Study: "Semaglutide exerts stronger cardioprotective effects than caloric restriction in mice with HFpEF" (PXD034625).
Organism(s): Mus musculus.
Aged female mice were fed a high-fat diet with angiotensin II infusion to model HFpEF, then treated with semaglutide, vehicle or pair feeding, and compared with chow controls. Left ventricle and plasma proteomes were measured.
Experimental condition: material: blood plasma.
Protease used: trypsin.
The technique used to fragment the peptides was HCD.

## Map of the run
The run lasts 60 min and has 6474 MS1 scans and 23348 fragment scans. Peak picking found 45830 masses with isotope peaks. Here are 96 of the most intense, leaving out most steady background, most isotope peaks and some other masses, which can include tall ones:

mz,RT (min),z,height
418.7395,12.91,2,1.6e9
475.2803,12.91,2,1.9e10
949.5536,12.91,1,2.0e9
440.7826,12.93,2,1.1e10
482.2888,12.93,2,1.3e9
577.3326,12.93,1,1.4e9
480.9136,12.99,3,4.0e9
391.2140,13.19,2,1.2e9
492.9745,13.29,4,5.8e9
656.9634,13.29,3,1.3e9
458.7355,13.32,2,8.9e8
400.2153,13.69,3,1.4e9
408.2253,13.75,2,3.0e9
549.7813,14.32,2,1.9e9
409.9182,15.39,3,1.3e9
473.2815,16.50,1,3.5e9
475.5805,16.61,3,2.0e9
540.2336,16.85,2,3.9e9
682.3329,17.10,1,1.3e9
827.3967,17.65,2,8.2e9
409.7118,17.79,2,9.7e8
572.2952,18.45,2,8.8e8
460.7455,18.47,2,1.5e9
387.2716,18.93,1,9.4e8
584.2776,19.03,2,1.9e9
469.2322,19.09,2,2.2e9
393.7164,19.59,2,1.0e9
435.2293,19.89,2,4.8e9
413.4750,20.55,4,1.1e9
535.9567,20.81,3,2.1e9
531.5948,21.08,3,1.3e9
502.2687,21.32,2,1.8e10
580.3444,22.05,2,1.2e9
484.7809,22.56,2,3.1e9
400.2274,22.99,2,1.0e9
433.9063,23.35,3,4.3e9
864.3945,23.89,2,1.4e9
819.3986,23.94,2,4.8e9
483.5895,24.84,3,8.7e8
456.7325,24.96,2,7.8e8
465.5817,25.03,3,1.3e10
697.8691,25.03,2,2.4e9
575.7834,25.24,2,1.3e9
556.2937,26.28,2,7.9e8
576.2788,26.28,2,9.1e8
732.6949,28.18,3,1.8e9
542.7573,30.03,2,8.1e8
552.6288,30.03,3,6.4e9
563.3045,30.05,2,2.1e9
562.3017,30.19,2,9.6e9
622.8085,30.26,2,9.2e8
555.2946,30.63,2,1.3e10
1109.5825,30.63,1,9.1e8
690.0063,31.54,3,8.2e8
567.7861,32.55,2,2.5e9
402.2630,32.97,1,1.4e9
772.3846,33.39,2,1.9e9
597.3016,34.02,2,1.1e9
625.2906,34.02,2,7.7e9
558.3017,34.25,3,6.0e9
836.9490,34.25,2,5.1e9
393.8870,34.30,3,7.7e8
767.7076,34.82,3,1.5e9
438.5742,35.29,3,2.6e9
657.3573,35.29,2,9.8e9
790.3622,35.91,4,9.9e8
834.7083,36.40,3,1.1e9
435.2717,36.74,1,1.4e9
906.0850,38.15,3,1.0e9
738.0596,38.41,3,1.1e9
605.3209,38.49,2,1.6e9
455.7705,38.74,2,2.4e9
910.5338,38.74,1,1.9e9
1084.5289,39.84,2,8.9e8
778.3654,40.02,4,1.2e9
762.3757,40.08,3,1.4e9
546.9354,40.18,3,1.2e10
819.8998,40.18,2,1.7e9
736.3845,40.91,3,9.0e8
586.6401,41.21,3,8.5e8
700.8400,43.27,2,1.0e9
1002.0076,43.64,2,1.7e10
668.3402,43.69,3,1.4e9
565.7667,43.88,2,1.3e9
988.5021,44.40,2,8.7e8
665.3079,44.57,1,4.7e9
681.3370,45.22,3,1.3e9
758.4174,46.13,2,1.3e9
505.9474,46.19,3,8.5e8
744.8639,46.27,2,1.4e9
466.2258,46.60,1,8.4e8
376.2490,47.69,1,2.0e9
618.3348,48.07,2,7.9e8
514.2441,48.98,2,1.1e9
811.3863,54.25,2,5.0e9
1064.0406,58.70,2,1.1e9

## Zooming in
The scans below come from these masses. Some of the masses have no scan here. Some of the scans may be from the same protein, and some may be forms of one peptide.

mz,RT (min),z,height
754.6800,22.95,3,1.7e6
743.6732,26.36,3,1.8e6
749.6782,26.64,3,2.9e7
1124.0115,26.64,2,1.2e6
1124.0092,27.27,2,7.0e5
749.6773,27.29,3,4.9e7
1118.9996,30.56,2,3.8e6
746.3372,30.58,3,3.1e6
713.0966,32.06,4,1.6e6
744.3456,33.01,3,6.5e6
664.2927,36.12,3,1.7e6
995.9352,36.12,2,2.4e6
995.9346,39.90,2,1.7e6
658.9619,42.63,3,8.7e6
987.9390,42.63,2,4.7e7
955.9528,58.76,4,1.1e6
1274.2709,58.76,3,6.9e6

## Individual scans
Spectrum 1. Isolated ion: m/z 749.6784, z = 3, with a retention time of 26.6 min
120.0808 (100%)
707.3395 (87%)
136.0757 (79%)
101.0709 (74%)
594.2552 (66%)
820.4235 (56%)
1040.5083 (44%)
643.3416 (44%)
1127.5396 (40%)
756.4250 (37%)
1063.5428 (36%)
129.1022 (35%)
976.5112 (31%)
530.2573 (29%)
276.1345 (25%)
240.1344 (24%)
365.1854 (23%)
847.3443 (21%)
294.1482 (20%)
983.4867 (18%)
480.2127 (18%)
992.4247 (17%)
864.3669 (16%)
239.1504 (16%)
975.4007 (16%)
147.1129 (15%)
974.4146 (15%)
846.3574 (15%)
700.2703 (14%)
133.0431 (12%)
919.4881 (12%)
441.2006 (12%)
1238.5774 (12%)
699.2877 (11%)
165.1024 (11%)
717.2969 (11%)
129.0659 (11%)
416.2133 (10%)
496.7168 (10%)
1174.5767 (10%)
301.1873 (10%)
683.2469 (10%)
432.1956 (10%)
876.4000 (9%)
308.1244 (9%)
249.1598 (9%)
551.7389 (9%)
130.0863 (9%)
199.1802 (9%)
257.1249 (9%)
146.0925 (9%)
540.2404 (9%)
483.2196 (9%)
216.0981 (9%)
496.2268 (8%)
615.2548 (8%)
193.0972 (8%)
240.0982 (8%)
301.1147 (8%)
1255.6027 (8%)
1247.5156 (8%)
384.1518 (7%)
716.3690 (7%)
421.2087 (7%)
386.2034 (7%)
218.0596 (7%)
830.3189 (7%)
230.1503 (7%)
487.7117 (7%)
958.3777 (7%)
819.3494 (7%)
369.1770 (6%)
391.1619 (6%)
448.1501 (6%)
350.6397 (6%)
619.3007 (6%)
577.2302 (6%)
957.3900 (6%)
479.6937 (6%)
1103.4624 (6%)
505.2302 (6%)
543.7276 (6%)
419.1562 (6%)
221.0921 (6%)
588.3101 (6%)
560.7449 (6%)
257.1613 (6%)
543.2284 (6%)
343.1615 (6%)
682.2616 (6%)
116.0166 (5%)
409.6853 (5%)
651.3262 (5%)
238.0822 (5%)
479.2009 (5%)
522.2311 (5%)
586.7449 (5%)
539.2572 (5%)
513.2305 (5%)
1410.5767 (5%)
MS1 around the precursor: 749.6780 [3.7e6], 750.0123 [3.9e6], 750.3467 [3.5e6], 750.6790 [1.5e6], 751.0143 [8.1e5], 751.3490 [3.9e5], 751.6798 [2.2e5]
Best hit: QKENGC[Carbamidomethyl]FQQSGYLLNN[Deamidated]AM[Oxidation]K, 98%
Source protein: Pregnancy zone protein (Pzp, Q61838)
Ion assignments: b2-H2O^2 120.0808 | y6 707.3395 | Y immonium 136.0757 | a1 101.0709 | y5 594.2552 | y7 820.4235 | y9 1040.5083 | y6-CH4SO 643.3416 | y10 1127.5396 | y7-CH4SO 756.4250 | y10-CH4SO 1063.5428 | y1-H2O 129.1022 | y9-CH4SO 976.5112 | y5-CH4SO 530.2573 | int FQ 276.1345 | b2-NH3 240.1344 | y3 365.1854 | b7-NH3 847.3443 | y2 294.1482 | y8 983.4867 | y4 480.2127 | b8 992.4247 | b7 864.3669 | b2-H2O 239.1504 | b8-NH3 975.4007 | y1 147.1129 | b8-H2O 974.4146 | b7-H2O 846.3574 | b6-NH3 700.2703 | C(cam) immonium 133.0431 | y8-CH4SO 919.4881 | y11-NH3 1238.5774 | b6-H2O 699.2877 | b6 717.2969 | y4-CH4SO 416.2133 | b8^2 496.7168 | y3-CH4SO 301.1873 | int SGY 308.1244 | b9-H2O^2 551.7389 | y1-NH3 130.0863 | int QQ 257.1249 | b5-NH3 540.2404 | b4-NH3 483.2196 | int QS 216.0981 | int GY-CO 193.0972 | int ENG 301.1147 | y11 1255.6027 | b11-NH3 1247.5156 | int SGYL 421.2087 | b3 386.2034 | int GC[Carbamidomethyl] 218.0596 | y2-CH4SO 230.1503 | b8-H2O^2 487.7117 | b3-NH3 369.1770 | int NN[Deamidated]AM[Oxidation] 448.1501 | b6-NH3^2 350.6397 | y11-H2O^2 619.3007 | y5-NH3 577.2302 | b9-NH3 1103.4624 | int GY 221.0921 | b9^2 560.7449 | b2 257.1613 | int LNN[Deamidated] 343.1615 | b5-H2O 539.2572 | b12-NH3 1410.5767

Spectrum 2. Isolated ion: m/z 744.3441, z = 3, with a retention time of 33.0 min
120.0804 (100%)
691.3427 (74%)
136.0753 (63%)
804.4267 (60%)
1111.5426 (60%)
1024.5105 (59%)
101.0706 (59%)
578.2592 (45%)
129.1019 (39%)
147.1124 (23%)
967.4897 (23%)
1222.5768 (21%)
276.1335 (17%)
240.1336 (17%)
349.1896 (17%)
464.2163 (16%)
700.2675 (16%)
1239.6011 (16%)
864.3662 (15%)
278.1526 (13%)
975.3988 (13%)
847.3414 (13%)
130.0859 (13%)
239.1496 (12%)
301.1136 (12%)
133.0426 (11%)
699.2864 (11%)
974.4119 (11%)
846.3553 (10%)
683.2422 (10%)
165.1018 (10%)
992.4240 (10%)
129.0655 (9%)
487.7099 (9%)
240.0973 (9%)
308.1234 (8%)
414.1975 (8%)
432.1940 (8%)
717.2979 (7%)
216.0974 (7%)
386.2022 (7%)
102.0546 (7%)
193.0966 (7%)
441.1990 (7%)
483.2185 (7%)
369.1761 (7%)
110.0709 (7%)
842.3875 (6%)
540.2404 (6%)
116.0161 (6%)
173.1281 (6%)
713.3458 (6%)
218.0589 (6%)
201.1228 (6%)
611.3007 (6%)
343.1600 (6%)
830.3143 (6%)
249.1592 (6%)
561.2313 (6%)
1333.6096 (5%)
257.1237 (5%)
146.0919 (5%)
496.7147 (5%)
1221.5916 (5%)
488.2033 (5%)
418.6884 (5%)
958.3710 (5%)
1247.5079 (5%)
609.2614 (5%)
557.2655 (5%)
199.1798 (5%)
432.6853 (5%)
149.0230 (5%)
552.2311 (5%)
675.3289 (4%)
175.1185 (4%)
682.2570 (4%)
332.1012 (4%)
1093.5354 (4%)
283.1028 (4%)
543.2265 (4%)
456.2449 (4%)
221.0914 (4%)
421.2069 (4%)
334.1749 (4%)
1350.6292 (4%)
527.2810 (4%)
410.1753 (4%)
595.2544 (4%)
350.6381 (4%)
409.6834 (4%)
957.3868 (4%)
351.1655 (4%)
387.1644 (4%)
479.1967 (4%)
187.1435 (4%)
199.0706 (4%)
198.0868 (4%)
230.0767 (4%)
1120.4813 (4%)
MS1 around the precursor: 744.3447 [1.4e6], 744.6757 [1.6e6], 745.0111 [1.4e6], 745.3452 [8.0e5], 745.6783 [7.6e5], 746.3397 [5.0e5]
Relative to scan 1, the neutral mass is about 16.00 Da lighter. Shared peaks include scan 1's b3, b6, b7, b8, b8^2 and y1. Moved by the same mass: scan 1's y2 to 278.1526, y3 to 349.1896, y4 to 464.2163, y5 to 578.2592, y6 to 691.3427.
Best hit: QKENGC[Carbamidomethyl]FQQSGYLLNN[Deamidated]AMK, 98%
Source protein: Pregnancy zone protein (Pzp, Q61838)
Ion assignments: b2-H2O^2 120.0804 | y6 691.3427 | Y immonium 136.0753 | y7 804.4267 | y10 1111.5426 | y9 1024.5105 | a1 101.0706 | y5 578.2592 | y1-H2O 129.1019 | y1 147.1124 | y8 967.4897 | y11-NH3 1222.5768 | int FQ 276.1335 | b2-NH3 240.1336 | y3 349.1896 | y4 464.2163 | b6-NH3 700.2675 | y11 1239.6011 | b7 864.3662 | y2 278.1526 | b8-NH3 975.3988 | b7-NH3 847.3414 | y1-NH3 130.0859 | b2-H2O 239.1496 | int ENG 301.1136 | C(cam) immonium 133.0426 | b6-H2O 699.2864 | b8-H2O 974.4119 | b7-H2O 846.3553 | b8 992.4240 | b8-H2O^2 487.7099 | int SGY 308.1234 | int LNN[Deamidated]A 414.1975 | b6 717.2979 | int QS 216.0974 | b3 386.2022 | E immonium 102.0546 | int GY-CO 193.0966 | b4-NH3 483.2185 | b3-NH3 369.1761 | b5-NH3 540.2404 | int GC[Carbamidomethyl] 218.0589 | y11-H2O^2 611.3007 | int LNN[Deamidated] 343.1600 | y5-NH3 561.2313 | int QQ 257.1237 | b8^2 496.7147 | y11-H2O 1221.5916 | b8-NH3^2 488.2033 | b11-NH3 1247.5079 | b5 557.2655 | b7^2 432.6853 | b9-NH3^2 552.2311 | y12-H2O^2 675.3289 | int NGC[Carbamidomethyl] 332.1012 | y10-H2O 1093.5354 | int ENG-H2O 283.1028 | int LLNN[Deamidated] 456.2449 | int GY 221.0914 | int SGYL 421.2069 | int GYL 334.1749 | y12-NH3 1350.6292 | b10-H2O^2 595.2544 | b6-NH3^2 350.6381 | int QS-H2O 198.0868 | int NN[Deamidated] 230.0767 | b9 1120.4813

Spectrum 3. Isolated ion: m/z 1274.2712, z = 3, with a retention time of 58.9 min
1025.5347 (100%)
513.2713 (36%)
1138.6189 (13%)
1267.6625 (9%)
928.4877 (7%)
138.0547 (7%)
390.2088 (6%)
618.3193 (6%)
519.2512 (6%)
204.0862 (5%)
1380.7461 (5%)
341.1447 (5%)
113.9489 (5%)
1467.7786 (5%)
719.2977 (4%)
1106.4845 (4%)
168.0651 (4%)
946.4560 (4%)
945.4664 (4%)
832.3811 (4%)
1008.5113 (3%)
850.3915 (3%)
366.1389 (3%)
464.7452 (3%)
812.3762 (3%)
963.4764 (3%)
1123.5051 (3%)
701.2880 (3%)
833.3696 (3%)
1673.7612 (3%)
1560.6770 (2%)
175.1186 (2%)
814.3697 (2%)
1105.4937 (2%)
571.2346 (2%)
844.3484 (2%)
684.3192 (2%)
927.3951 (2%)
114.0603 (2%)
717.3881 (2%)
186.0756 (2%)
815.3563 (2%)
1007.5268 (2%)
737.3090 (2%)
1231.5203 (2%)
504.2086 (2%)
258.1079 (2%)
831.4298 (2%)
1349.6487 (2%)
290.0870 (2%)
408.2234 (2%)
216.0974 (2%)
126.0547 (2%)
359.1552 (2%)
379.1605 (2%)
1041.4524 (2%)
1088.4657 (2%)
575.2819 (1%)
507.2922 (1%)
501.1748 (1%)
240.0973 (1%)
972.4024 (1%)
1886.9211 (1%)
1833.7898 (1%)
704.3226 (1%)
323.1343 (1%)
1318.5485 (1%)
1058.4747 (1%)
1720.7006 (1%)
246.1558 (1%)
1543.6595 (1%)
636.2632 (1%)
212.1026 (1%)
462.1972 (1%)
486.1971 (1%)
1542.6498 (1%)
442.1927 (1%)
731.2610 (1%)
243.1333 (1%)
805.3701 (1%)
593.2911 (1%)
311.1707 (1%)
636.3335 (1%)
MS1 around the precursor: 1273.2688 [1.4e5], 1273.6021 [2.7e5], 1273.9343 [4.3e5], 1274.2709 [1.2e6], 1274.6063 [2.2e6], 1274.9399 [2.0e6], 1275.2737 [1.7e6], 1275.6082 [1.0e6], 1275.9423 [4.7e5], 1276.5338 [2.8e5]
Best hit: EQTYNTLLC[Carbamidomethyl]PQDTELQDNW[Trp->Kynurenin]SLELPPNVVEGSAR, 85%
Source protein: Pregnancy zone protein (Pzp, Q61838)
Ion assignments: y10 1025.5347 | y10^2 513.2713 | y11 1138.6189 | y12 1267.6625 | y9 928.4877 | y4 390.2088 | y6 618.3193 | y5 519.2512 | y13 1380.7461 | b3-H2O 341.1447 | y14 1467.7786 | b6-H2O 719.2977 | b9-NH3 1106.4845 | b8-NH3 946.4560 | b8-H2O 945.4664 | b7-H2O 832.3811 | y10-NH3 1008.5113 | b7 850.3915 | y9^2 464.7452 | b8 963.4764 | b9 1123.5051 | b7-NH3 833.3696 | y1 175.1186 | b9-H2O 1105.4937 | int PQDTE 571.2346 | int PQDTEL 684.3192 | y7 717.3881 | y10-H2O 1007.5268 | b6 737.3090 | b4-H2O 504.2086 | b2 258.1079 | y8 831.4298 | y24^2 1349.6487 | int PPNV 408.2234 | int NT 216.0974 | b3 359.1552 | int TYN 379.1605 | int PPNVV 507.2922 | int C[Carbamidomethyl]PQD 501.1748 | b2-H2O 240.0973 | y17 1886.9211 | y2 246.1558 | b5 636.2632 | int PN 212.1026 | int PQDT 442.1927 | int EL 243.1333 | int PNV 311.1707 | int PPNVVE 636.3335

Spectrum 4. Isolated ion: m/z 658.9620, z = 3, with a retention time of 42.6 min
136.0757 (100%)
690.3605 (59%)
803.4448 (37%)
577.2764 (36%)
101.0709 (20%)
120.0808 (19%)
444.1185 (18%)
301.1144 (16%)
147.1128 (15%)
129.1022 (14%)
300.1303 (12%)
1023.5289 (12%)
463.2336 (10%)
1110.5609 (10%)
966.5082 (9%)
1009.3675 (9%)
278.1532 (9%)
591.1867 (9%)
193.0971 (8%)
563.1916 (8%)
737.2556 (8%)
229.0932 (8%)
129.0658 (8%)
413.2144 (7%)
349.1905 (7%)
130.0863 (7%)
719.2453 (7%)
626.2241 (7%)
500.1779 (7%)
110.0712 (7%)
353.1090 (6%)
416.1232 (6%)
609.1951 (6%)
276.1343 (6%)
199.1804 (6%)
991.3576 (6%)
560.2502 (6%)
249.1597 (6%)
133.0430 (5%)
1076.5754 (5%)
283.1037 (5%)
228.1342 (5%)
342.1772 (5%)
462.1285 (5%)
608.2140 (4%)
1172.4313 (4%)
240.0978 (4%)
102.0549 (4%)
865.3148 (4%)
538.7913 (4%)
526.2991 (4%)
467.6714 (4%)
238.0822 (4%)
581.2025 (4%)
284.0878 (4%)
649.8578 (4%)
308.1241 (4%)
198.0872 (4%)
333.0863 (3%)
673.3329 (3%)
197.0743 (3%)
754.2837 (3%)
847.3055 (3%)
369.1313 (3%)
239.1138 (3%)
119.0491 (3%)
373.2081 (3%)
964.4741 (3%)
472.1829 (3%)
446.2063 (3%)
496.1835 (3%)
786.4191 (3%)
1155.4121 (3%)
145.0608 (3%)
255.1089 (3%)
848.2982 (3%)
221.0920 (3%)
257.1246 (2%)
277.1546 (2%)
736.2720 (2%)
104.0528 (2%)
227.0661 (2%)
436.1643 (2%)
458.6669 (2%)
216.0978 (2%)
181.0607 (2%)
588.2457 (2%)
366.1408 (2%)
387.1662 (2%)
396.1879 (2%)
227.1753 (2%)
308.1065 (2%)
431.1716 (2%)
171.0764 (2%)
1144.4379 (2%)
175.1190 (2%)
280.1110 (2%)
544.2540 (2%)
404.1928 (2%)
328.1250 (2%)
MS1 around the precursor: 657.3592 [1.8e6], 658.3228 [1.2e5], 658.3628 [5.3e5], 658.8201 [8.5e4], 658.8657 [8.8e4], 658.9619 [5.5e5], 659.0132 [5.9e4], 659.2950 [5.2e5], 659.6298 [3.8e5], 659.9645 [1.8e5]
Against scan 2, the neutral mass is about 256.15 Da lighter. Recurring here: that scan's y1, y2 and y3.
Best hit: EN[Deamidated]GC[Carbamidomethyl]FQQSGYLLNNAMK, 99%
Source protein: Pregnancy zone protein (Pzp, Q61838)
Ion assignments: Y immonium 136.0757 | y6 690.3605 | y7 803.4448 | y5 577.2764 | Q immonium 101.0709 | F immonium 120.0808 | b4-H2O 444.1185 | y1 147.1128 | y1-H2O 129.1022 | int NNA 300.1303 | y9 1023.5289 | y4 463.2336 | y10 1110.5609 | y8 966.5082 | b9 1009.3675 | y2 278.1532 | b5-H2O 591.1867 | int GY-CO 193.0971 | b6 737.2556 | int NN 229.0932 | int LNNA 413.2144 | y3 349.1905 | y1-NH3 130.0863 | b6-H2O 719.2453 | b5 609.1951 | int FQ 276.1343 | int LL-CO 199.1804 | b9-H2O 991.3576 | y5-NH3 560.2502 | int YL-CO 249.1597 | C(cam) immonium 133.0430 | int LN 228.1342 | int LNN 342.1772 | b4 462.1285 | b10 1172.4313 | a1 102.0549 | b7 865.3148 | a5 581.2025 | b3-H2O 284.0878 | int SGY 308.1241 | int QS-H2O 198.0872 | int N[Deamidated]GC[Carbamidomethyl] 333.0863 | y6-NH3 673.3329 | b7-H2O 847.3055 | y4-NH3 446.2063 | y7-NH3 786.4191 | b10-NH3 1155.4121 | int SG 145.0608 | int GY 221.0920 | int QQ 257.1246 | int YL 277.1546 | M immonium 104.0528 | b2-H2O 227.0661 | int C[Carbamidomethyl]FQ 436.1643 | int QS 216.0978 | int LL 227.1753 | int C[Carbamidomethyl]F 308.1065 | int NNAM 431.1716 | a10 1144.4379 | int C[Carbamidomethyl]F-CO 280.1110 | int FQQ 404.1928

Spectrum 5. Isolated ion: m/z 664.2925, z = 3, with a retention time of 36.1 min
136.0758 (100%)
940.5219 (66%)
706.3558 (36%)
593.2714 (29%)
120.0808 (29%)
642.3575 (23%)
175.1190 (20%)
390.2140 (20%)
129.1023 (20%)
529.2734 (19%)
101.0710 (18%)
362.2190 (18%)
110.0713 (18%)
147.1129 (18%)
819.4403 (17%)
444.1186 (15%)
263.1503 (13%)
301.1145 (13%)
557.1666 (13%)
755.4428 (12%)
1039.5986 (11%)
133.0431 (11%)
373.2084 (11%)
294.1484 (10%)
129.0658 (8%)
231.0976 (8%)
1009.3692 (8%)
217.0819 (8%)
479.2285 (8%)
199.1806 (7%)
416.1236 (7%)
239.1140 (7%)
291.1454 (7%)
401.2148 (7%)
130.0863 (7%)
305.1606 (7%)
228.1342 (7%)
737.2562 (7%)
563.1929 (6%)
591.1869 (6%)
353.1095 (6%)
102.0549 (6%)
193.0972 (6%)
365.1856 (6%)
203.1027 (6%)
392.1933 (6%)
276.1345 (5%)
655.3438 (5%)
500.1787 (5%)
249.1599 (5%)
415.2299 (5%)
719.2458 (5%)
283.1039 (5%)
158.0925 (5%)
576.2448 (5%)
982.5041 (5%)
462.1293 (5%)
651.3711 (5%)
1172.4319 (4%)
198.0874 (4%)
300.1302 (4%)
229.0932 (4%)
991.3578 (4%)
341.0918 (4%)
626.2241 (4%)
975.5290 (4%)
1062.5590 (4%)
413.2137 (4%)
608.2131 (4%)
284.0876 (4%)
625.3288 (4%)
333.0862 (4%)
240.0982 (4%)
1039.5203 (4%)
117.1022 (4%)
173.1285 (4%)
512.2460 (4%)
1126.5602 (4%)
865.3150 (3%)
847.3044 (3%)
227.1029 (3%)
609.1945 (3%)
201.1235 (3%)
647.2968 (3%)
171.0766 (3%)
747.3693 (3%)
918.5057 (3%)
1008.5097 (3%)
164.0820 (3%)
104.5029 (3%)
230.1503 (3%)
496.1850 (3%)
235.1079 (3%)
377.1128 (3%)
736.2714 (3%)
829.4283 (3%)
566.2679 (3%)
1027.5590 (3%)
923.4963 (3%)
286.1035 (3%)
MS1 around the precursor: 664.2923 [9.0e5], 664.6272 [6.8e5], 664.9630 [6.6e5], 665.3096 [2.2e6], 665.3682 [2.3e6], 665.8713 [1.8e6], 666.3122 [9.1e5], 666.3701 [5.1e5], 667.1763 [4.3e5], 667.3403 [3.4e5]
Against scan 4, the neutral mass is about 15.99 Da heavier. The peaks in common include that scan's b4, b5, b6, b7, b9, b10 and y1. Moved by the same mass: scan 4's y2 to 294.1484, y3 to 365.1856, y4 to 479.2285, y5 to 593.2714, y6 to 706.3558.
Best hit: EN[Deamidated]GC[Carbamidomethyl]FQQSGYLLNNAM[Oxidation]K, 99%
Source protein: Pregnancy zone protein (Pzp, Q61838)
Ion assignments: Y immonium 136.0758 | y6 706.3558 | y5 593.2714 | F immonium 120.0808 | y6-CH4SO 642.3575 | y1-H2O 129.1023 | y5-CH4SO 529.2734 | Q immonium 101.0710 | y1 147.1129 | y7 819.4403 | b4-H2O 444.1186 | y7-CH4SO 755.4428 | C(cam) immonium 133.0431 | y2 294.1484 | b9 1009.3692 | a2 217.0819 | y4 479.2285 | y1-NH3 130.0863 | b6 737.2562 | b5-H2O 591.1869 | a1 102.0549 | y3 365.1856 | y4-CH4SO 415.2299 | b6-H2O 719.2458 | y5-NH3 576.2448 | y8 982.5041 | b4 462.1293 | b10 1172.4319 | int NNA 300.1302 | b9-H2O 991.3578 | y9-CH4SO 975.5290 | y10-CH4SO 1062.5590 | int LNNA 413.2137 | b3-H2O 284.0876 | int N[Deamidated]GC[Carbamidomethyl] 333.0862 | y9 1039.5203 | y10 1126.5602 | b7 865.3150 | b7-H2O 847.3044 | b5 609.1945 | y8-CH4SO 918.5057 | y2-CH4SO 230.1503

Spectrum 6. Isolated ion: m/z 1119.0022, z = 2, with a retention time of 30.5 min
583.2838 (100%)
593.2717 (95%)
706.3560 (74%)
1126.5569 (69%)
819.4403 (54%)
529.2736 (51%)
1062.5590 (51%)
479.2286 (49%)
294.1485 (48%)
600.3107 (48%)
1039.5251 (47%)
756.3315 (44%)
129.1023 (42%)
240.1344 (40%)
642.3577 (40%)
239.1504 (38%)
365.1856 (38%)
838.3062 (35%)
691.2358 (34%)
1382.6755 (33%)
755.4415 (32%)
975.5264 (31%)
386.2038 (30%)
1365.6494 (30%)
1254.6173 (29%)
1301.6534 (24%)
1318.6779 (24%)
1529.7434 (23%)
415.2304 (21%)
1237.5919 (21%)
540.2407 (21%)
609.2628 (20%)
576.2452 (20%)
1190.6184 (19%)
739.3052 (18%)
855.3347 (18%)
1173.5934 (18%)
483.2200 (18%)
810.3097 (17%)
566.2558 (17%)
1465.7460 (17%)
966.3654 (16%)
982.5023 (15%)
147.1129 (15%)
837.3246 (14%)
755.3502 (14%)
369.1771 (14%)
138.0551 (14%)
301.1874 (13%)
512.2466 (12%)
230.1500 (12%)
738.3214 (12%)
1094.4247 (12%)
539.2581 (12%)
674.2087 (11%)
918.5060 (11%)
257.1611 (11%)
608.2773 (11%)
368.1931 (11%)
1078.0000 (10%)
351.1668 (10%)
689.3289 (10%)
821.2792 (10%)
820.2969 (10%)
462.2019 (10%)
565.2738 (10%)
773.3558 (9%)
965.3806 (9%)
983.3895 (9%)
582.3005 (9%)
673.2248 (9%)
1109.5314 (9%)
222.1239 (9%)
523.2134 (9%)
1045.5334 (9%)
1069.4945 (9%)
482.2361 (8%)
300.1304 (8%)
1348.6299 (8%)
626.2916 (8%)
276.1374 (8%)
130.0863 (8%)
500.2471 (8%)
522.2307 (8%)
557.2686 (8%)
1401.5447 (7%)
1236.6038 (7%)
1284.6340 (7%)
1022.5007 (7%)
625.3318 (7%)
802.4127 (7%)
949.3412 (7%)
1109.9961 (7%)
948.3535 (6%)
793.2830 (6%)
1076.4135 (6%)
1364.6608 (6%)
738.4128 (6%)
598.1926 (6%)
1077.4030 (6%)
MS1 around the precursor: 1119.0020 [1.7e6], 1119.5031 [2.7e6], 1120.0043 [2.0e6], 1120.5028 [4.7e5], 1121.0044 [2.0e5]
Against scan 1, this peptide measures about 10.02 Da lighter. The peaks in common include that scan's b2, b3, y1, y2 and y3.
Best hit: QKENGC[Trioxidation]FQQSGYLLNNAM[Oxidation]K, 90%
Source protein: Pregnancy zone protein (Pzp, Q61838)
Ion assignments: y5 593.2717 | y6 706.3560 | y10 1126.5569 | y7 819.4403 | a5 529.2736 | y10-CH4SO 1062.5590 | y4 479.2286 | y2 294.1485 | y9 1039.5251 | y1-H2O 129.1023 | b2-NH3 240.1344 | y6-CH4SO 642.3577 | b2-H2O 239.1504 | y3 365.1856 | b7-NH3 838.3062 | b6-NH3 691.2358 | y12 1382.6755 | y7-CH4SO 755.4415 | y9-CH4SO 975.5264 | b3 386.2038 | y12-NH3 1365.6494 | y11 1254.6173 | y12-CH4SO 1318.6779 | y13 1529.7434 | y4-CH4SO 415.2304 | y11-NH3 1237.5919 | b5-NH3 540.2407 | y5-NH3 576.2452 | y11-CH4SO 1190.6184 | b7 855.3347 | b4-NH3 483.2200 | y13-CH4SO 1465.7460 | b8-NH3 966.3654 | y8 982.5023 | y1 147.1129 | b7-H2O 837.3246 | b3-NH3 369.1771 | y3-CH4SO 301.1874 | y2-CH4SO 230.1500 | b9-NH3 1094.4247 | b5-H2O 539.2581 | y8-CH4SO 918.5060 | b2 257.1611 | b3-H2O 368.1931 | y6-NH3 689.3289 | y4-NH3 462.2019 | b8-H2O 965.3806 | b8 983.3895 | y10-NH3 1109.5314 | b4-H2O 482.2361 | int NNA 300.1304 | y2-H2O 276.1374 | y1-NH3 130.0863 | b4 500.2471 | b5 557.2686 | b12-NH3 1401.5447 | y11-H2O 1236.6038 | y9-NH3 1022.5007 | y7-NH3 802.4127 | precursor-H2O^2 1109.9961 | y12-H2O 1364.6608

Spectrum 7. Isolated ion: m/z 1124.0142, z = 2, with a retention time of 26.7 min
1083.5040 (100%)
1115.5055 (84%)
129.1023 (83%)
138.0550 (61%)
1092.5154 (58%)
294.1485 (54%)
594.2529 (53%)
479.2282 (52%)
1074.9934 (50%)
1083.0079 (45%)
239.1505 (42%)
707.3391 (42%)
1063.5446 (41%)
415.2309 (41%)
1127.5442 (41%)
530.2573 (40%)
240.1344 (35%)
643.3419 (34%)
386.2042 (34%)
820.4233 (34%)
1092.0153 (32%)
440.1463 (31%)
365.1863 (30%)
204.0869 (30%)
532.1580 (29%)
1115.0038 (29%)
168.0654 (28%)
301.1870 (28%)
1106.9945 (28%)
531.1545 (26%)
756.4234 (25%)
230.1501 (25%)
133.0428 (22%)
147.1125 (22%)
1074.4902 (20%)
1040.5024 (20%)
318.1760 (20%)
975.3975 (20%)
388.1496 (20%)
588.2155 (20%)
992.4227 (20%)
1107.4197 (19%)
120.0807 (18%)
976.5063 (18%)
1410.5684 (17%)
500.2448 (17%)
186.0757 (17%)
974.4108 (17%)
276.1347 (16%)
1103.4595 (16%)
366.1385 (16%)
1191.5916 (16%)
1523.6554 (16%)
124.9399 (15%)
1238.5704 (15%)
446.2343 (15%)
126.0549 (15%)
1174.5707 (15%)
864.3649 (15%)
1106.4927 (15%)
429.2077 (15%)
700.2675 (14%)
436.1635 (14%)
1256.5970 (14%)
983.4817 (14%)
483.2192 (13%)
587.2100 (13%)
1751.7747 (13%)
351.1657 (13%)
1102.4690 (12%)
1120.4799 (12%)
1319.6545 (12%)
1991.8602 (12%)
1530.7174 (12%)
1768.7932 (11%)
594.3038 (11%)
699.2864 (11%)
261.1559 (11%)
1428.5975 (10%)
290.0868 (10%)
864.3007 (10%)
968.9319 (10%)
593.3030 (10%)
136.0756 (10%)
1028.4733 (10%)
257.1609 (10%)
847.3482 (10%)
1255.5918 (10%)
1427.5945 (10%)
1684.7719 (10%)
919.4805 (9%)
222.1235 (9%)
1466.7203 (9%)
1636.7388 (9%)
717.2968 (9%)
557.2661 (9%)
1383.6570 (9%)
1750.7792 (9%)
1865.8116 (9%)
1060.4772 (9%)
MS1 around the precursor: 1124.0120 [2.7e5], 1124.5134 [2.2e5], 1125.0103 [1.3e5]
Same neutral mass as scan 1, at another charge and at about the same time. A modification may sit on another residue here, which would move the fragments between the two sites. Shared peaks include scan 1's y3, y5, y6, y7, y8, y9, y10 and y11.
Best hit: QKENGC[Carbamidomethyl]FQQSGYLLN[Deamidated]NAM[Oxidation]K, 99%
Source protein: Pregnancy zone protein (Pzp, Q61838)
Ion assignments: precursor-NH3^2 1115.5055 | y1-H2O 129.1023 | precursor-CH4SO^2 13C 1092.5154 | y2 294.1485 | y5 594.2529 | y4 479.2282 | b2-H2O 239.1505 | y6 707.3391 | y10-CH4SO 1063.5446 | y4-CH4SO 415.2309 | y10 1127.5442 | y5-CH4SO 530.2573 | b2-NH3 240.1344 | y6-CH4SO 643.3419 | b3 386.2042 | y7 820.4233 | precursor-CH4SO^2 1092.0153 | y3 365.1863 | precursor-H2O^2 1115.0038 | y3-CH4SO 301.1870 | y7-CH4SO 756.4234 | y2-CH4SO 230.1501 | C(cam) immonium 133.0428 | y1 147.1125 | y9 1040.5024 | b8-NH3 975.3975 | b8 992.4227 | F immonium 120.0807 | y9-CH4SO 976.5063 | b12-NH3 1410.5684 | b4 500.2448 | b8-H2O 974.4108 | y2-H2O 276.1347 | b9-NH3 1103.4595 | y11-CH4SO 1191.5916 | b13-NH3 1523.6554 | y11-NH3 1238.5704 | b7 864.3649 | int KENG 429.2077 | b6-NH3 700.2675 | int C[Carbamidomethyl]FQ 436.1635 | y11 13C 1256.5970 | y8 983.4817 | b4-NH3 483.2192 | b15-NH3 1751.7747 | b9-H2O 1102.4690 | b9 1120.4799 | y12-CH4SO 1319.6545 | y13 1530.7174 | b15 1768.7932 | b6-H2O 699.2864 | b12 13C 1428.5975 | b17-NH3^2 968.9319 | Y immonium 136.0756 | b2 257.1609 | b7-NH3 847.3482 | y11 1255.5918 | b12 1427.5945 | y8-CH4SO 919.4805 | y13-CH4SO 1466.7203 | b14-NH3 1636.7388 | b6 717.2968 | b5 557.2661 | y12 1383.6570 | b15-H2O 1750.7792 | b16-NH3 1865.8116

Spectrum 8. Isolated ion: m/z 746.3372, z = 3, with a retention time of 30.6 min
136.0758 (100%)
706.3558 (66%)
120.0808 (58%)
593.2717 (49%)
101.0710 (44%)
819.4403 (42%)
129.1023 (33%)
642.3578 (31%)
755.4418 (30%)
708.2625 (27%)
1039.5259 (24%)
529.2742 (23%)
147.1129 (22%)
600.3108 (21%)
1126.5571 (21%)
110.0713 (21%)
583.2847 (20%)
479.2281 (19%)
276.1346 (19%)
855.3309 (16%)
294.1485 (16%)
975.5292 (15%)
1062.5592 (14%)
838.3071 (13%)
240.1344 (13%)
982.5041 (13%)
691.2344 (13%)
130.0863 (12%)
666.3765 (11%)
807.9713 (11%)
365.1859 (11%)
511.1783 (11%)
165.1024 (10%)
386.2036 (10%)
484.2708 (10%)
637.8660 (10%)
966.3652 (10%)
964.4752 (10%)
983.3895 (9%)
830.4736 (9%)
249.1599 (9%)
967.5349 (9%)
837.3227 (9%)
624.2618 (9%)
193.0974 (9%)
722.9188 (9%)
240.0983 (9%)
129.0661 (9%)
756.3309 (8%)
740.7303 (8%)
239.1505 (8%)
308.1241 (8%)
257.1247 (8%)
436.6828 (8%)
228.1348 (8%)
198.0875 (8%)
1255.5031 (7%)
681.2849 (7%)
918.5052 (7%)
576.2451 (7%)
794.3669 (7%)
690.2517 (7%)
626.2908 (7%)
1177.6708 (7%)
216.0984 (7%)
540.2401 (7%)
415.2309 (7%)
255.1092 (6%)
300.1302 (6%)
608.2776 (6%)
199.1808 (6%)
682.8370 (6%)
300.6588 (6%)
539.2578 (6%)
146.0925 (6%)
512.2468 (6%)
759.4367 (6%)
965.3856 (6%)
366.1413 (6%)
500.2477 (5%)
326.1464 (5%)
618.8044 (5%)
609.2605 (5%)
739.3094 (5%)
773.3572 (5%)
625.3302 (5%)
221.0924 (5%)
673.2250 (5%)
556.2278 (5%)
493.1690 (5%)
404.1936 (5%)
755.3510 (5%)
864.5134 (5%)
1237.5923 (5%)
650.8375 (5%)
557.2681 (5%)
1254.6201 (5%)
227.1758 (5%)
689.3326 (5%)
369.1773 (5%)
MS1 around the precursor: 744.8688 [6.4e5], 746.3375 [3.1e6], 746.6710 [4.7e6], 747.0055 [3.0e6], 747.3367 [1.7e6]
The same neutral mass as scan 6, at another charge and at about the same time. The peaks in common include that scan's y4, y5, y6, y7, y8, y9, y10 and y11.
Best hit: QKENGC[Trioxidation]FQQSGYLLNNAM[Oxidation]K, 90%
Source protein: Pregnancy zone protein (Pzp, Q61838)
Ion assignments: Y immonium 136.0758 | y6 706.3558 | b2-H2O^2 120.0808 | y5 593.2717 | a1 101.0710 | y7 819.4403 | y1-H2O 129.1023 | y6-CH4SO 642.3578 | y7-CH4SO 755.4418 | b6 708.2625 | y9 1039.5259 | a5 529.2742 | y1 147.1129 | y10 1126.5571 | y4 479.2281 | int FQ 276.1346 | b7 855.3309 | y2 294.1485 | y9-CH4SO 975.5292 | y10-CH4SO 1062.5592 | b7-NH3 838.3071 | b2-NH3 240.1344 | y8 982.5041 | b6-NH3 691.2344 | y1-NH3 130.0863 | y3 365.1859 | b3 386.2036 | b8-NH3 966.3652 | b8 983.3895 | b7-H2O 837.3227 | int GY-CO 193.0974 | b2-H2O 239.1505 | int SGY 308.1241 | int QQ 257.1247 | int LN 228.1348 | int QS-H2O 198.0875 | b11 1255.5031 | y8-CH4SO 918.5052 | y5-NH3 576.2451 | b6-H2O 690.2517 | int QS 216.0984 | b5-NH3 540.2401 | y4-CH4SO 415.2309 | int NNA 300.1302 | int LL-CO 199.1808 | y12-H2O^2 682.8370 | b5-H2O 539.2578 | b8-H2O 965.3856 | b4 500.2477 | y11-H2O^2 618.8044 | int GY 221.0924 | b9^2 556.2278 | int FQQ 404.1936 | y11-NH3 1237.5923 | b5 557.2681 | y11 1254.6201 | int LL 227.1758 | y6-NH3 689.3326 | b3-NH3 369.1773

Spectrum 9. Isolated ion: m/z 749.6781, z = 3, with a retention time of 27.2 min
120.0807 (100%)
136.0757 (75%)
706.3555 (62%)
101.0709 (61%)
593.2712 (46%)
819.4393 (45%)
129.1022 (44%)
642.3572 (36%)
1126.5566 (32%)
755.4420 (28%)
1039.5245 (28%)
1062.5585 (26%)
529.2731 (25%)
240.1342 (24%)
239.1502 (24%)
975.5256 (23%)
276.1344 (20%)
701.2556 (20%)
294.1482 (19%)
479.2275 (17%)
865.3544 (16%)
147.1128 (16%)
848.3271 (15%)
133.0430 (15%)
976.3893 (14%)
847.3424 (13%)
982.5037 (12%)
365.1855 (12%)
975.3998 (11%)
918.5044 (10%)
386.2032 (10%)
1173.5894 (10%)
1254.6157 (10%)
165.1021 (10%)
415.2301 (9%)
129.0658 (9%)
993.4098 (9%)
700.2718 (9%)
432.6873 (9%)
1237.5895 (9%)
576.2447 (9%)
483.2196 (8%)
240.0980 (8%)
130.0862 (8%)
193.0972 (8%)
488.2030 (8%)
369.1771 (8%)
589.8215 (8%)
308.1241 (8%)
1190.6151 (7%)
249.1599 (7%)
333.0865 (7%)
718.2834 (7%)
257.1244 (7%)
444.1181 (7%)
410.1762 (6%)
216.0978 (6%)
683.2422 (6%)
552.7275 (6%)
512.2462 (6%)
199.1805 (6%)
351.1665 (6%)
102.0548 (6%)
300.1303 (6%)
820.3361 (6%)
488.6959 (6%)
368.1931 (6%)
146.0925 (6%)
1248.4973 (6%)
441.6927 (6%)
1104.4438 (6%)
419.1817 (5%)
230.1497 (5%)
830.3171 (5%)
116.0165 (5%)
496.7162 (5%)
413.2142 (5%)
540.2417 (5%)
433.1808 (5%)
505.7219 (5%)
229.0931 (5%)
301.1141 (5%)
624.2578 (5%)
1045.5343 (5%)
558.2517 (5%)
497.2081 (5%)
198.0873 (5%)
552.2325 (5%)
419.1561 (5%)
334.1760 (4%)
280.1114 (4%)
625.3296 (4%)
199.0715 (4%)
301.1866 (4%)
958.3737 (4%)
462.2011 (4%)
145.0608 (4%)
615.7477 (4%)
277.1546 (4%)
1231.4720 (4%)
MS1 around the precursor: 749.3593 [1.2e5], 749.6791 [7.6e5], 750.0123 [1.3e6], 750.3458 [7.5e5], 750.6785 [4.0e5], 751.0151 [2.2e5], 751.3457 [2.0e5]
The same precursor as scan 1. A modification may sit on another residue here, which would move the fragments between the two sites. Shared peaks include that scan's b3, y1, y2 and y3.
Best hit: QKEN[Deamidated]GC[Carbamidomethyl]FQQSGYLLNNAM[Oxidation]K, 95%
Source protein: Pregnancy zone protein (Pzp, Q61838)
Ion assignments: b2-H2O^2 120.0807 | Y immonium 136.0757 | y6 706.3555 | a1 101.0709 | y5 593.2712 | y7 819.4393 | y1-H2O 129.1022 | y6-CH4SO 642.3572 | y10 1126.5566 | y7-CH4SO 755.4420 | y9 1039.5245 | y10-CH4SO 1062.5585 | y5-CH4SO 529.2731 | b2-NH3 240.1342 | b2-H2O 239.1502 | y9-CH4SO 975.5256 | int FQ 276.1344 | b6-NH3 701.2556 | y2 294.1482 | y4 479.2275 | b7 865.3544 | y1 147.1128 | b7-NH3 848.3271 | C(cam) immonium 133.0430 | b8-NH3 976.3893 | b7-H2O 847.3424 | y8 982.5037 | y3 365.1855 | b8-H2O 975.3998 | y8-CH4SO 918.5044 | b3 386.2032 | y11 1254.6157 | y4-CH4SO 415.2301 | b8 993.4098 | b6-H2O 700.2718 | y11-NH3 1237.5895 | y5-NH3 576.2447 | b4-H2O 483.2196 | y1-NH3 130.0862 | b8-H2O^2 488.2030 | b3-NH3 369.1771 | int SGY 308.1241 | y11-CH4SO 1190.6151 | int YL-CO 249.1599 | int N[Deamidated]GC[Carbamidomethyl] 333.0865 | b6 718.2834 | int QQ 257.1244 | int QS 216.0978 | b9-NH3^2 552.7275 | E immonium 102.0548 | int NNA 300.1303 | b8-NH3^2 488.6959 | b3-H2O 368.1931 | b11-NH3 1248.4973 | b9-NH3 1104.4438 | y2-CH4SO 230.1497 | int LNNA 413.2142 | b5-H2O 540.2417 | b7^2 433.1808 | int NN 229.0931 | b11-H2O^2 624.2578 | b5 558.2517 | b8^2 497.2081 | int QS-H2O 198.0873 | b9-H2O^2 552.2325 | int GYL 334.1760 | y3-CH4SO 301.1866 | y4-NH3 462.2011 | int SG 145.0608 | int YL 277.1546

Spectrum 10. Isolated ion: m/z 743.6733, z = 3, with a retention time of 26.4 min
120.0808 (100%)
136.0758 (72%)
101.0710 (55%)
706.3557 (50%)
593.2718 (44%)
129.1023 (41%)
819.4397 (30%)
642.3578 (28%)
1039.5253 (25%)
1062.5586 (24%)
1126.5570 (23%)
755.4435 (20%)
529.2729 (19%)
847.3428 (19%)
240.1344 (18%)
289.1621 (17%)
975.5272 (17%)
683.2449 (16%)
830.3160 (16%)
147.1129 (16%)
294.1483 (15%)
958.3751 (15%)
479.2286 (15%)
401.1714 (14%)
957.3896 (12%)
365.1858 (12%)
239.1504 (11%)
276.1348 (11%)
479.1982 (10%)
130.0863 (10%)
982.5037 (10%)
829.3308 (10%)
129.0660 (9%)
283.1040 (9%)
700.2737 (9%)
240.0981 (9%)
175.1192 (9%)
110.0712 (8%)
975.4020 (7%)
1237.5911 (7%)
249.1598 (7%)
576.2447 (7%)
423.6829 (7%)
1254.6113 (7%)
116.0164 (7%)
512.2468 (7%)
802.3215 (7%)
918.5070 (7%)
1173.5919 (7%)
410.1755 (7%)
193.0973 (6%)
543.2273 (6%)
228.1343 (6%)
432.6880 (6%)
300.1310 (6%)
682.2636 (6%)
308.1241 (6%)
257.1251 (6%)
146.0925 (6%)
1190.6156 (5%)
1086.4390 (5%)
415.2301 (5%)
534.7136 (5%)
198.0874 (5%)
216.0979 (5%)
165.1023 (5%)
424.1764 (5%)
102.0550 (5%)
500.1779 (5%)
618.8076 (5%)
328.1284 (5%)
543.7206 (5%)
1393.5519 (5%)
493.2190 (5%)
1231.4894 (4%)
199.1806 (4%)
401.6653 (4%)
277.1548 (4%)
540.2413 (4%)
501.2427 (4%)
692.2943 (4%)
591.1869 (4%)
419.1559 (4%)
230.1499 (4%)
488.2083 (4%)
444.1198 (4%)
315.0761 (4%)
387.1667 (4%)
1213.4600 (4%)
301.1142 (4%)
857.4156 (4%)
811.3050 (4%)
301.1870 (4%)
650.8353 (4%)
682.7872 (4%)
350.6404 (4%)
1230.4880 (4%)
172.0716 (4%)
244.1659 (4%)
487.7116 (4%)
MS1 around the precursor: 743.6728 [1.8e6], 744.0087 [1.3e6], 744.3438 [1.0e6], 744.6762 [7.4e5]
Against scan 8, this peptide measures about 7.99 Da lighter. The peaks in common include that scan's y4, y5, y6, y7, y8, y9, y10 and y11. Shifted by that mass: scan 8's b6 to 700.2737, b7 to 847.3428, b8 to 975.4020.
Best hit: [Gln->pyro-Glu]-QKENGC[Carbamidomethyl]FQQSGYLLNNAM[Oxidation]K, 99%
Source protein: Pregnancy zone protein (Pzp, Q61838)
Ion assignments: F immonium 120.0808 | Y immonium 136.0758 | Q immonium 101.0710 | y6 706.3557 | y5 593.2718 | y1-H2O 129.1023 | y7 819.4397 | y6-CH4SO 642.3578 | y9 1039.5253 | y10-CH4SO 1062.5586 | y10 1126.5570 | y7-CH4SO 755.4435 | y5-CH4SO 529.2729 | b7 847.3428 | b2 240.1344 | y9-CH4SO 975.5272 | b6-NH3 683.2449 | b7-NH3 830.3160 | y1 147.1129 | y2 294.1483 | b8-NH3 958.3751 | y4 479.2286 | b8-H2O 957.3896 | y3 365.1858 | int FQ 276.1348 | b8-H2O^2 479.1982 | y1-NH3 130.0863 | y8 982.5037 | b7-H2O 829.3308 | int ENG-H2O 283.1040 | b6 700.2737 | b8 975.4020 | y11-NH3 1237.5911 | int YL-CO 249.1598 | y5-NH3 576.2447 | y11 1254.6113 | a5 512.2468 | y8-CH4SO 918.5070 | b9-H2O^2 543.2273 | int LN 228.1343 | int NNA 300.1310 | b6-H2O 682.2636 | int SGY 308.1241 | int QQ 257.1251 | y11-CH4SO 1190.6156 | b9-NH3 1086.4390 | y4-CH4SO 415.2301 | int QS-H2O 198.0874 | int QS 216.0979 | b7^2 424.1764 | E immonium 102.0550 | y11-H2O^2 618.8076 | b9-NH3^2 543.7206 | b12-NH3 1393.5519 | b11-NH3 13C 1231.4894 | int YL 277.1548 | b5 540.2413 | y2-CH4SO 230.1499 | b8^2 488.2083 | int ENG 301.1142 | y3-CH4SO 301.1870 | b6^2 350.6404 | b11-NH3 1230.4880 | int NG 172.0716

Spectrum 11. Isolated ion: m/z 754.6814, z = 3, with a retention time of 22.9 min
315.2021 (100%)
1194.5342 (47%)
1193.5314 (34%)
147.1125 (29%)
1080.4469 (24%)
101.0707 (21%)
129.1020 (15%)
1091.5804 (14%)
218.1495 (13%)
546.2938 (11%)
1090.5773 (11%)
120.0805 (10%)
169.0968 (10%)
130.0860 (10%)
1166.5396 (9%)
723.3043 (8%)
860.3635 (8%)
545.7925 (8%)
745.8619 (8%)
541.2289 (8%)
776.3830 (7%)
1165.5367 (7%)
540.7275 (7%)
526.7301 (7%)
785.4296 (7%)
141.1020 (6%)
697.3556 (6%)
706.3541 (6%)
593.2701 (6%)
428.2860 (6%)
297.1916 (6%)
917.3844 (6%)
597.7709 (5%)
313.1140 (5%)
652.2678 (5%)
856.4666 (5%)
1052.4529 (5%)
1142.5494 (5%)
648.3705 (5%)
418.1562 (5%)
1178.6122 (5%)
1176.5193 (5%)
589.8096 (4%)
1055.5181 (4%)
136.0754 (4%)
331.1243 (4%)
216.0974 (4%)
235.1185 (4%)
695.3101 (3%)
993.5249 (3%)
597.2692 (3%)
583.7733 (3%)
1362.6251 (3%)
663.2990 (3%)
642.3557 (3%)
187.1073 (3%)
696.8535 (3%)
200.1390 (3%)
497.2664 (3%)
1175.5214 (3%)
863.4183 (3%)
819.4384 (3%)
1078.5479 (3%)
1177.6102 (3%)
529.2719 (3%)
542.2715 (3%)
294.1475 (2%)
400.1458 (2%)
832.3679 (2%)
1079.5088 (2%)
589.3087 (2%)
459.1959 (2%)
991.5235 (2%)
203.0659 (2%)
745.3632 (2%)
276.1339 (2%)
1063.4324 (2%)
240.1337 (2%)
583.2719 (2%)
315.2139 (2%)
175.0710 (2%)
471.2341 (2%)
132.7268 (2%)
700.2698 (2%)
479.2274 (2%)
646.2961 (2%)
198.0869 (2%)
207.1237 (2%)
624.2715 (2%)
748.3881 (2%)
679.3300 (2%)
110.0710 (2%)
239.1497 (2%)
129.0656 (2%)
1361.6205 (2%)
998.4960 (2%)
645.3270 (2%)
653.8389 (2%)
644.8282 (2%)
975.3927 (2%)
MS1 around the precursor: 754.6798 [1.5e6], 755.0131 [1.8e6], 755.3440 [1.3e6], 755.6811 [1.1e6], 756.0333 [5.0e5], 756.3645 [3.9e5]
Best hit: QKENGC[Carbamidomethyl]FQQSGYLLNNAM[Dioxidation]K, 30%
Source protein: Pregnancy zone protein (Pzp, Q61838), if the peptide is right
Ion assignments: y1 147.1125 | a1 101.0707 | y1-H2O 129.1020 | b2-H2O^2 120.0805 | y1-NH3 130.0860 | y10 1142.5494 | y9 1055.5181 | Y immonium 136.0754 | b2-NH3 240.1337 | b6-NH3 700.2698 | b11-NH3^2 624.2715 | b2-H2O 239.1497 | y8 998.4960 | b8-NH3 975.3927

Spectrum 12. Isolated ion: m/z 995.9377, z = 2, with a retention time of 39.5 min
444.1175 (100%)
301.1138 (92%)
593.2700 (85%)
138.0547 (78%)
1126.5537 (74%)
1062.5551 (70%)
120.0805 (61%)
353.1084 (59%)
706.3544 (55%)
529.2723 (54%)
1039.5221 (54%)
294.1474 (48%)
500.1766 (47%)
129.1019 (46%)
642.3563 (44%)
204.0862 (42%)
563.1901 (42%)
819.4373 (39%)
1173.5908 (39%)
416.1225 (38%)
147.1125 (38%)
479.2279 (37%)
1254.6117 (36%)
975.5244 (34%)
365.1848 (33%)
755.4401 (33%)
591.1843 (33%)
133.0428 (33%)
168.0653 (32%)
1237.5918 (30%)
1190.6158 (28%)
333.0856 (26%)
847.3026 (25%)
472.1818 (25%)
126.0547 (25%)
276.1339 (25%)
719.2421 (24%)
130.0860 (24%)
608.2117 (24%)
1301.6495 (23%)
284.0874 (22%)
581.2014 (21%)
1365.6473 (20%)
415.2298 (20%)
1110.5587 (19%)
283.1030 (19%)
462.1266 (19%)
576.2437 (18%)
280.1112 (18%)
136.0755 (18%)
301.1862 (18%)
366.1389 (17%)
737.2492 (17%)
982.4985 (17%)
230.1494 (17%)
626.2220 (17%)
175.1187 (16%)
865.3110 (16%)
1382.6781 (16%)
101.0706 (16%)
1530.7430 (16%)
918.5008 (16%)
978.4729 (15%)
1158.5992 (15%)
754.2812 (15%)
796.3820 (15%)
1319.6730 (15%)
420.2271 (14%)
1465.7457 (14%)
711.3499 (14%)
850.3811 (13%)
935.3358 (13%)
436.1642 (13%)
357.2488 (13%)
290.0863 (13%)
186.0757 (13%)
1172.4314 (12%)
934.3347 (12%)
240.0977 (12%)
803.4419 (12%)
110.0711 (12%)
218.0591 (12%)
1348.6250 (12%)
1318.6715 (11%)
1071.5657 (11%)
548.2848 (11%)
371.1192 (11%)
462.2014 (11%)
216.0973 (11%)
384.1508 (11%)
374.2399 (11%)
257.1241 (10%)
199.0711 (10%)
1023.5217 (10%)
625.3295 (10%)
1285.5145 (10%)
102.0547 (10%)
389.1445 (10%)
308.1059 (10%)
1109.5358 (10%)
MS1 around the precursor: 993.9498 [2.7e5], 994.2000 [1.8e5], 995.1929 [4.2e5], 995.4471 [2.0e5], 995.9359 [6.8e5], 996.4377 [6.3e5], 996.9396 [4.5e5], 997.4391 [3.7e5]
The same neutral mass as scan 5, at another charge, but 3 min later. The peaks in common include that scan's y3, y4, y5, y6, y7, y8, y9 and y10.
Best hit: EN[Deamidated]GC[Carbamidomethyl]FQQSGYLLNNAM[Oxidation]K, 99%
Source protein: Pregnancy zone protein (Pzp, Q61838)
Ion assignments: b4-H2O 444.1175 | y5 593.2700 | y10 1126.5537 | y10-CH4SO 1062.5551 | F immonium 120.0805 | y6 706.3544 | y5-CH4SO 529.2723 | y9 1039.5221 | y2 294.1474 | y1-H2O 129.1019 | y6-CH4SO 642.3563 | y7 819.4373 | y1 147.1125 | y4 479.2279 | y11 1254.6117 | y9-CH4SO 975.5244 | y3 365.1848 | y7-CH4SO 755.4401 | b5-H2O 591.1843 | C(cam) immonium 133.0428 | y11-NH3 1237.5918 | y11-CH4SO 1190.6158 | int N[Deamidated]GC[Carbamidomethyl] 333.0856 | b7-H2O 847.3026 | b6-H2O 719.2421 | y1-NH3 130.0860 | b3-H2O 284.0874 | y12-NH3 1365.6473 | y4-CH4SO 415.2298 | b4 462.1266 | y5-NH3 576.2437 | Y immonium 136.0755 | y3-CH4SO 301.1862 | b6 737.2492 | y8 982.4985 | y2-CH4SO 230.1494 | b7 865.3110 | y12 1382.6781 | Q immonium 101.0706 | y8-CH4SO 918.5008 | y12-CH4SO 13C 1319.6730 | y13-CH4SO 1465.7457 | b8-H2O 13C 935.3358 | int C[Carbamidomethyl]FQ 436.1642 | b10 1172.4314 | b8-H2O 934.3347 | y12-CH4SO 1318.6715 | y4-NH3 462.2014 | b11 1285.5145 | a1 102.0547 | y10-NH3 1109.5358

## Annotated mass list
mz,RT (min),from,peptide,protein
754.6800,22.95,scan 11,QKENGC[Carbamidomethyl]FQQSGYLLNNAM[Dioxidation]K (only a guess),"Pzp, if the peptide is right"
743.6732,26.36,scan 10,[Gln->pyro-Glu]-QKENGC[Carbamidomethyl]FQQSGYLLNNAM[Oxidation]K,Pzp
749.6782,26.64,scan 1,QKENGC[Carbamidomethyl]FQQSGYLLNN[Deamidated]AM[Oxidation]K,Pzp
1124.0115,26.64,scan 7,QKENGC[Carbamidomethyl]FQQSGYLLN[Deamidated]NAM[Oxidation]K,Pzp
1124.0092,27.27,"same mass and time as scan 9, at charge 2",QKEN[Deamidated]GC[Carbamidomethyl]FQQSGYLLNNAM[Oxidation]K,Pzp
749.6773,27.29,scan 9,QKEN[Deamidated]GC[Carbamidomethyl]FQQSGYLLNNAM[Oxidation]K,Pzp
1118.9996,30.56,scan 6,QKENGC[Trioxidation]FQQSGYLLNNAM[Oxidation]K,Pzp
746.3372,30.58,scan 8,QKENGC[Trioxidation]FQQSGYLLNNAM[Oxidation]K,Pzp
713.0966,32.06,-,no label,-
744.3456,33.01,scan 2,QKENGC[Carbamidomethyl]FQQSGYLLNN[Deamidated]AMK,Pzp
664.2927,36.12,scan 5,EN[Deamidated]GC[Carbamidomethyl]FQQSGYLLNNAM[Oxidation]K,Pzp
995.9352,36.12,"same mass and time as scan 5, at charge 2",EN[Deamidated]GC[Carbamidomethyl]FQQSGYLLNNAM[Oxidation]K,Pzp
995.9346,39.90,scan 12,EN[Deamidated]GC[Carbamidomethyl]FQQSGYLLNNAM[Oxidation]K,Pzp
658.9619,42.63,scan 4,EN[Deamidated]GC[Carbamidomethyl]FQQSGYLLNNAMK,Pzp
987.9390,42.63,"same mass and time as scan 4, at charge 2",EN[Deamidated]GC[Carbamidomethyl]FQQSGYLLNNAMK,Pzp
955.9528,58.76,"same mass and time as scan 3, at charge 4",EQTYNTLLC[Carbamidomethyl]PQDTELQDNW[Trp->Kynurenin]SLELPPNVVEGSAR,Pzp
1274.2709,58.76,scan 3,EQTYNTLLC[Carbamidomethyl]PQDTELQDNW[Trp->Kynurenin]SLELPPNVVEGSAR,Pzp

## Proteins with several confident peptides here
- Scans 1, 2, 3, 4, 5, 6, 7, 8, 9, 10 and 12: 3 peptides of Pregnancy zone protein (Pzp, Q61838). These scans cover residues 925-957 and 1087-1105 of its 1495 residues. Scan 11 may belong here too.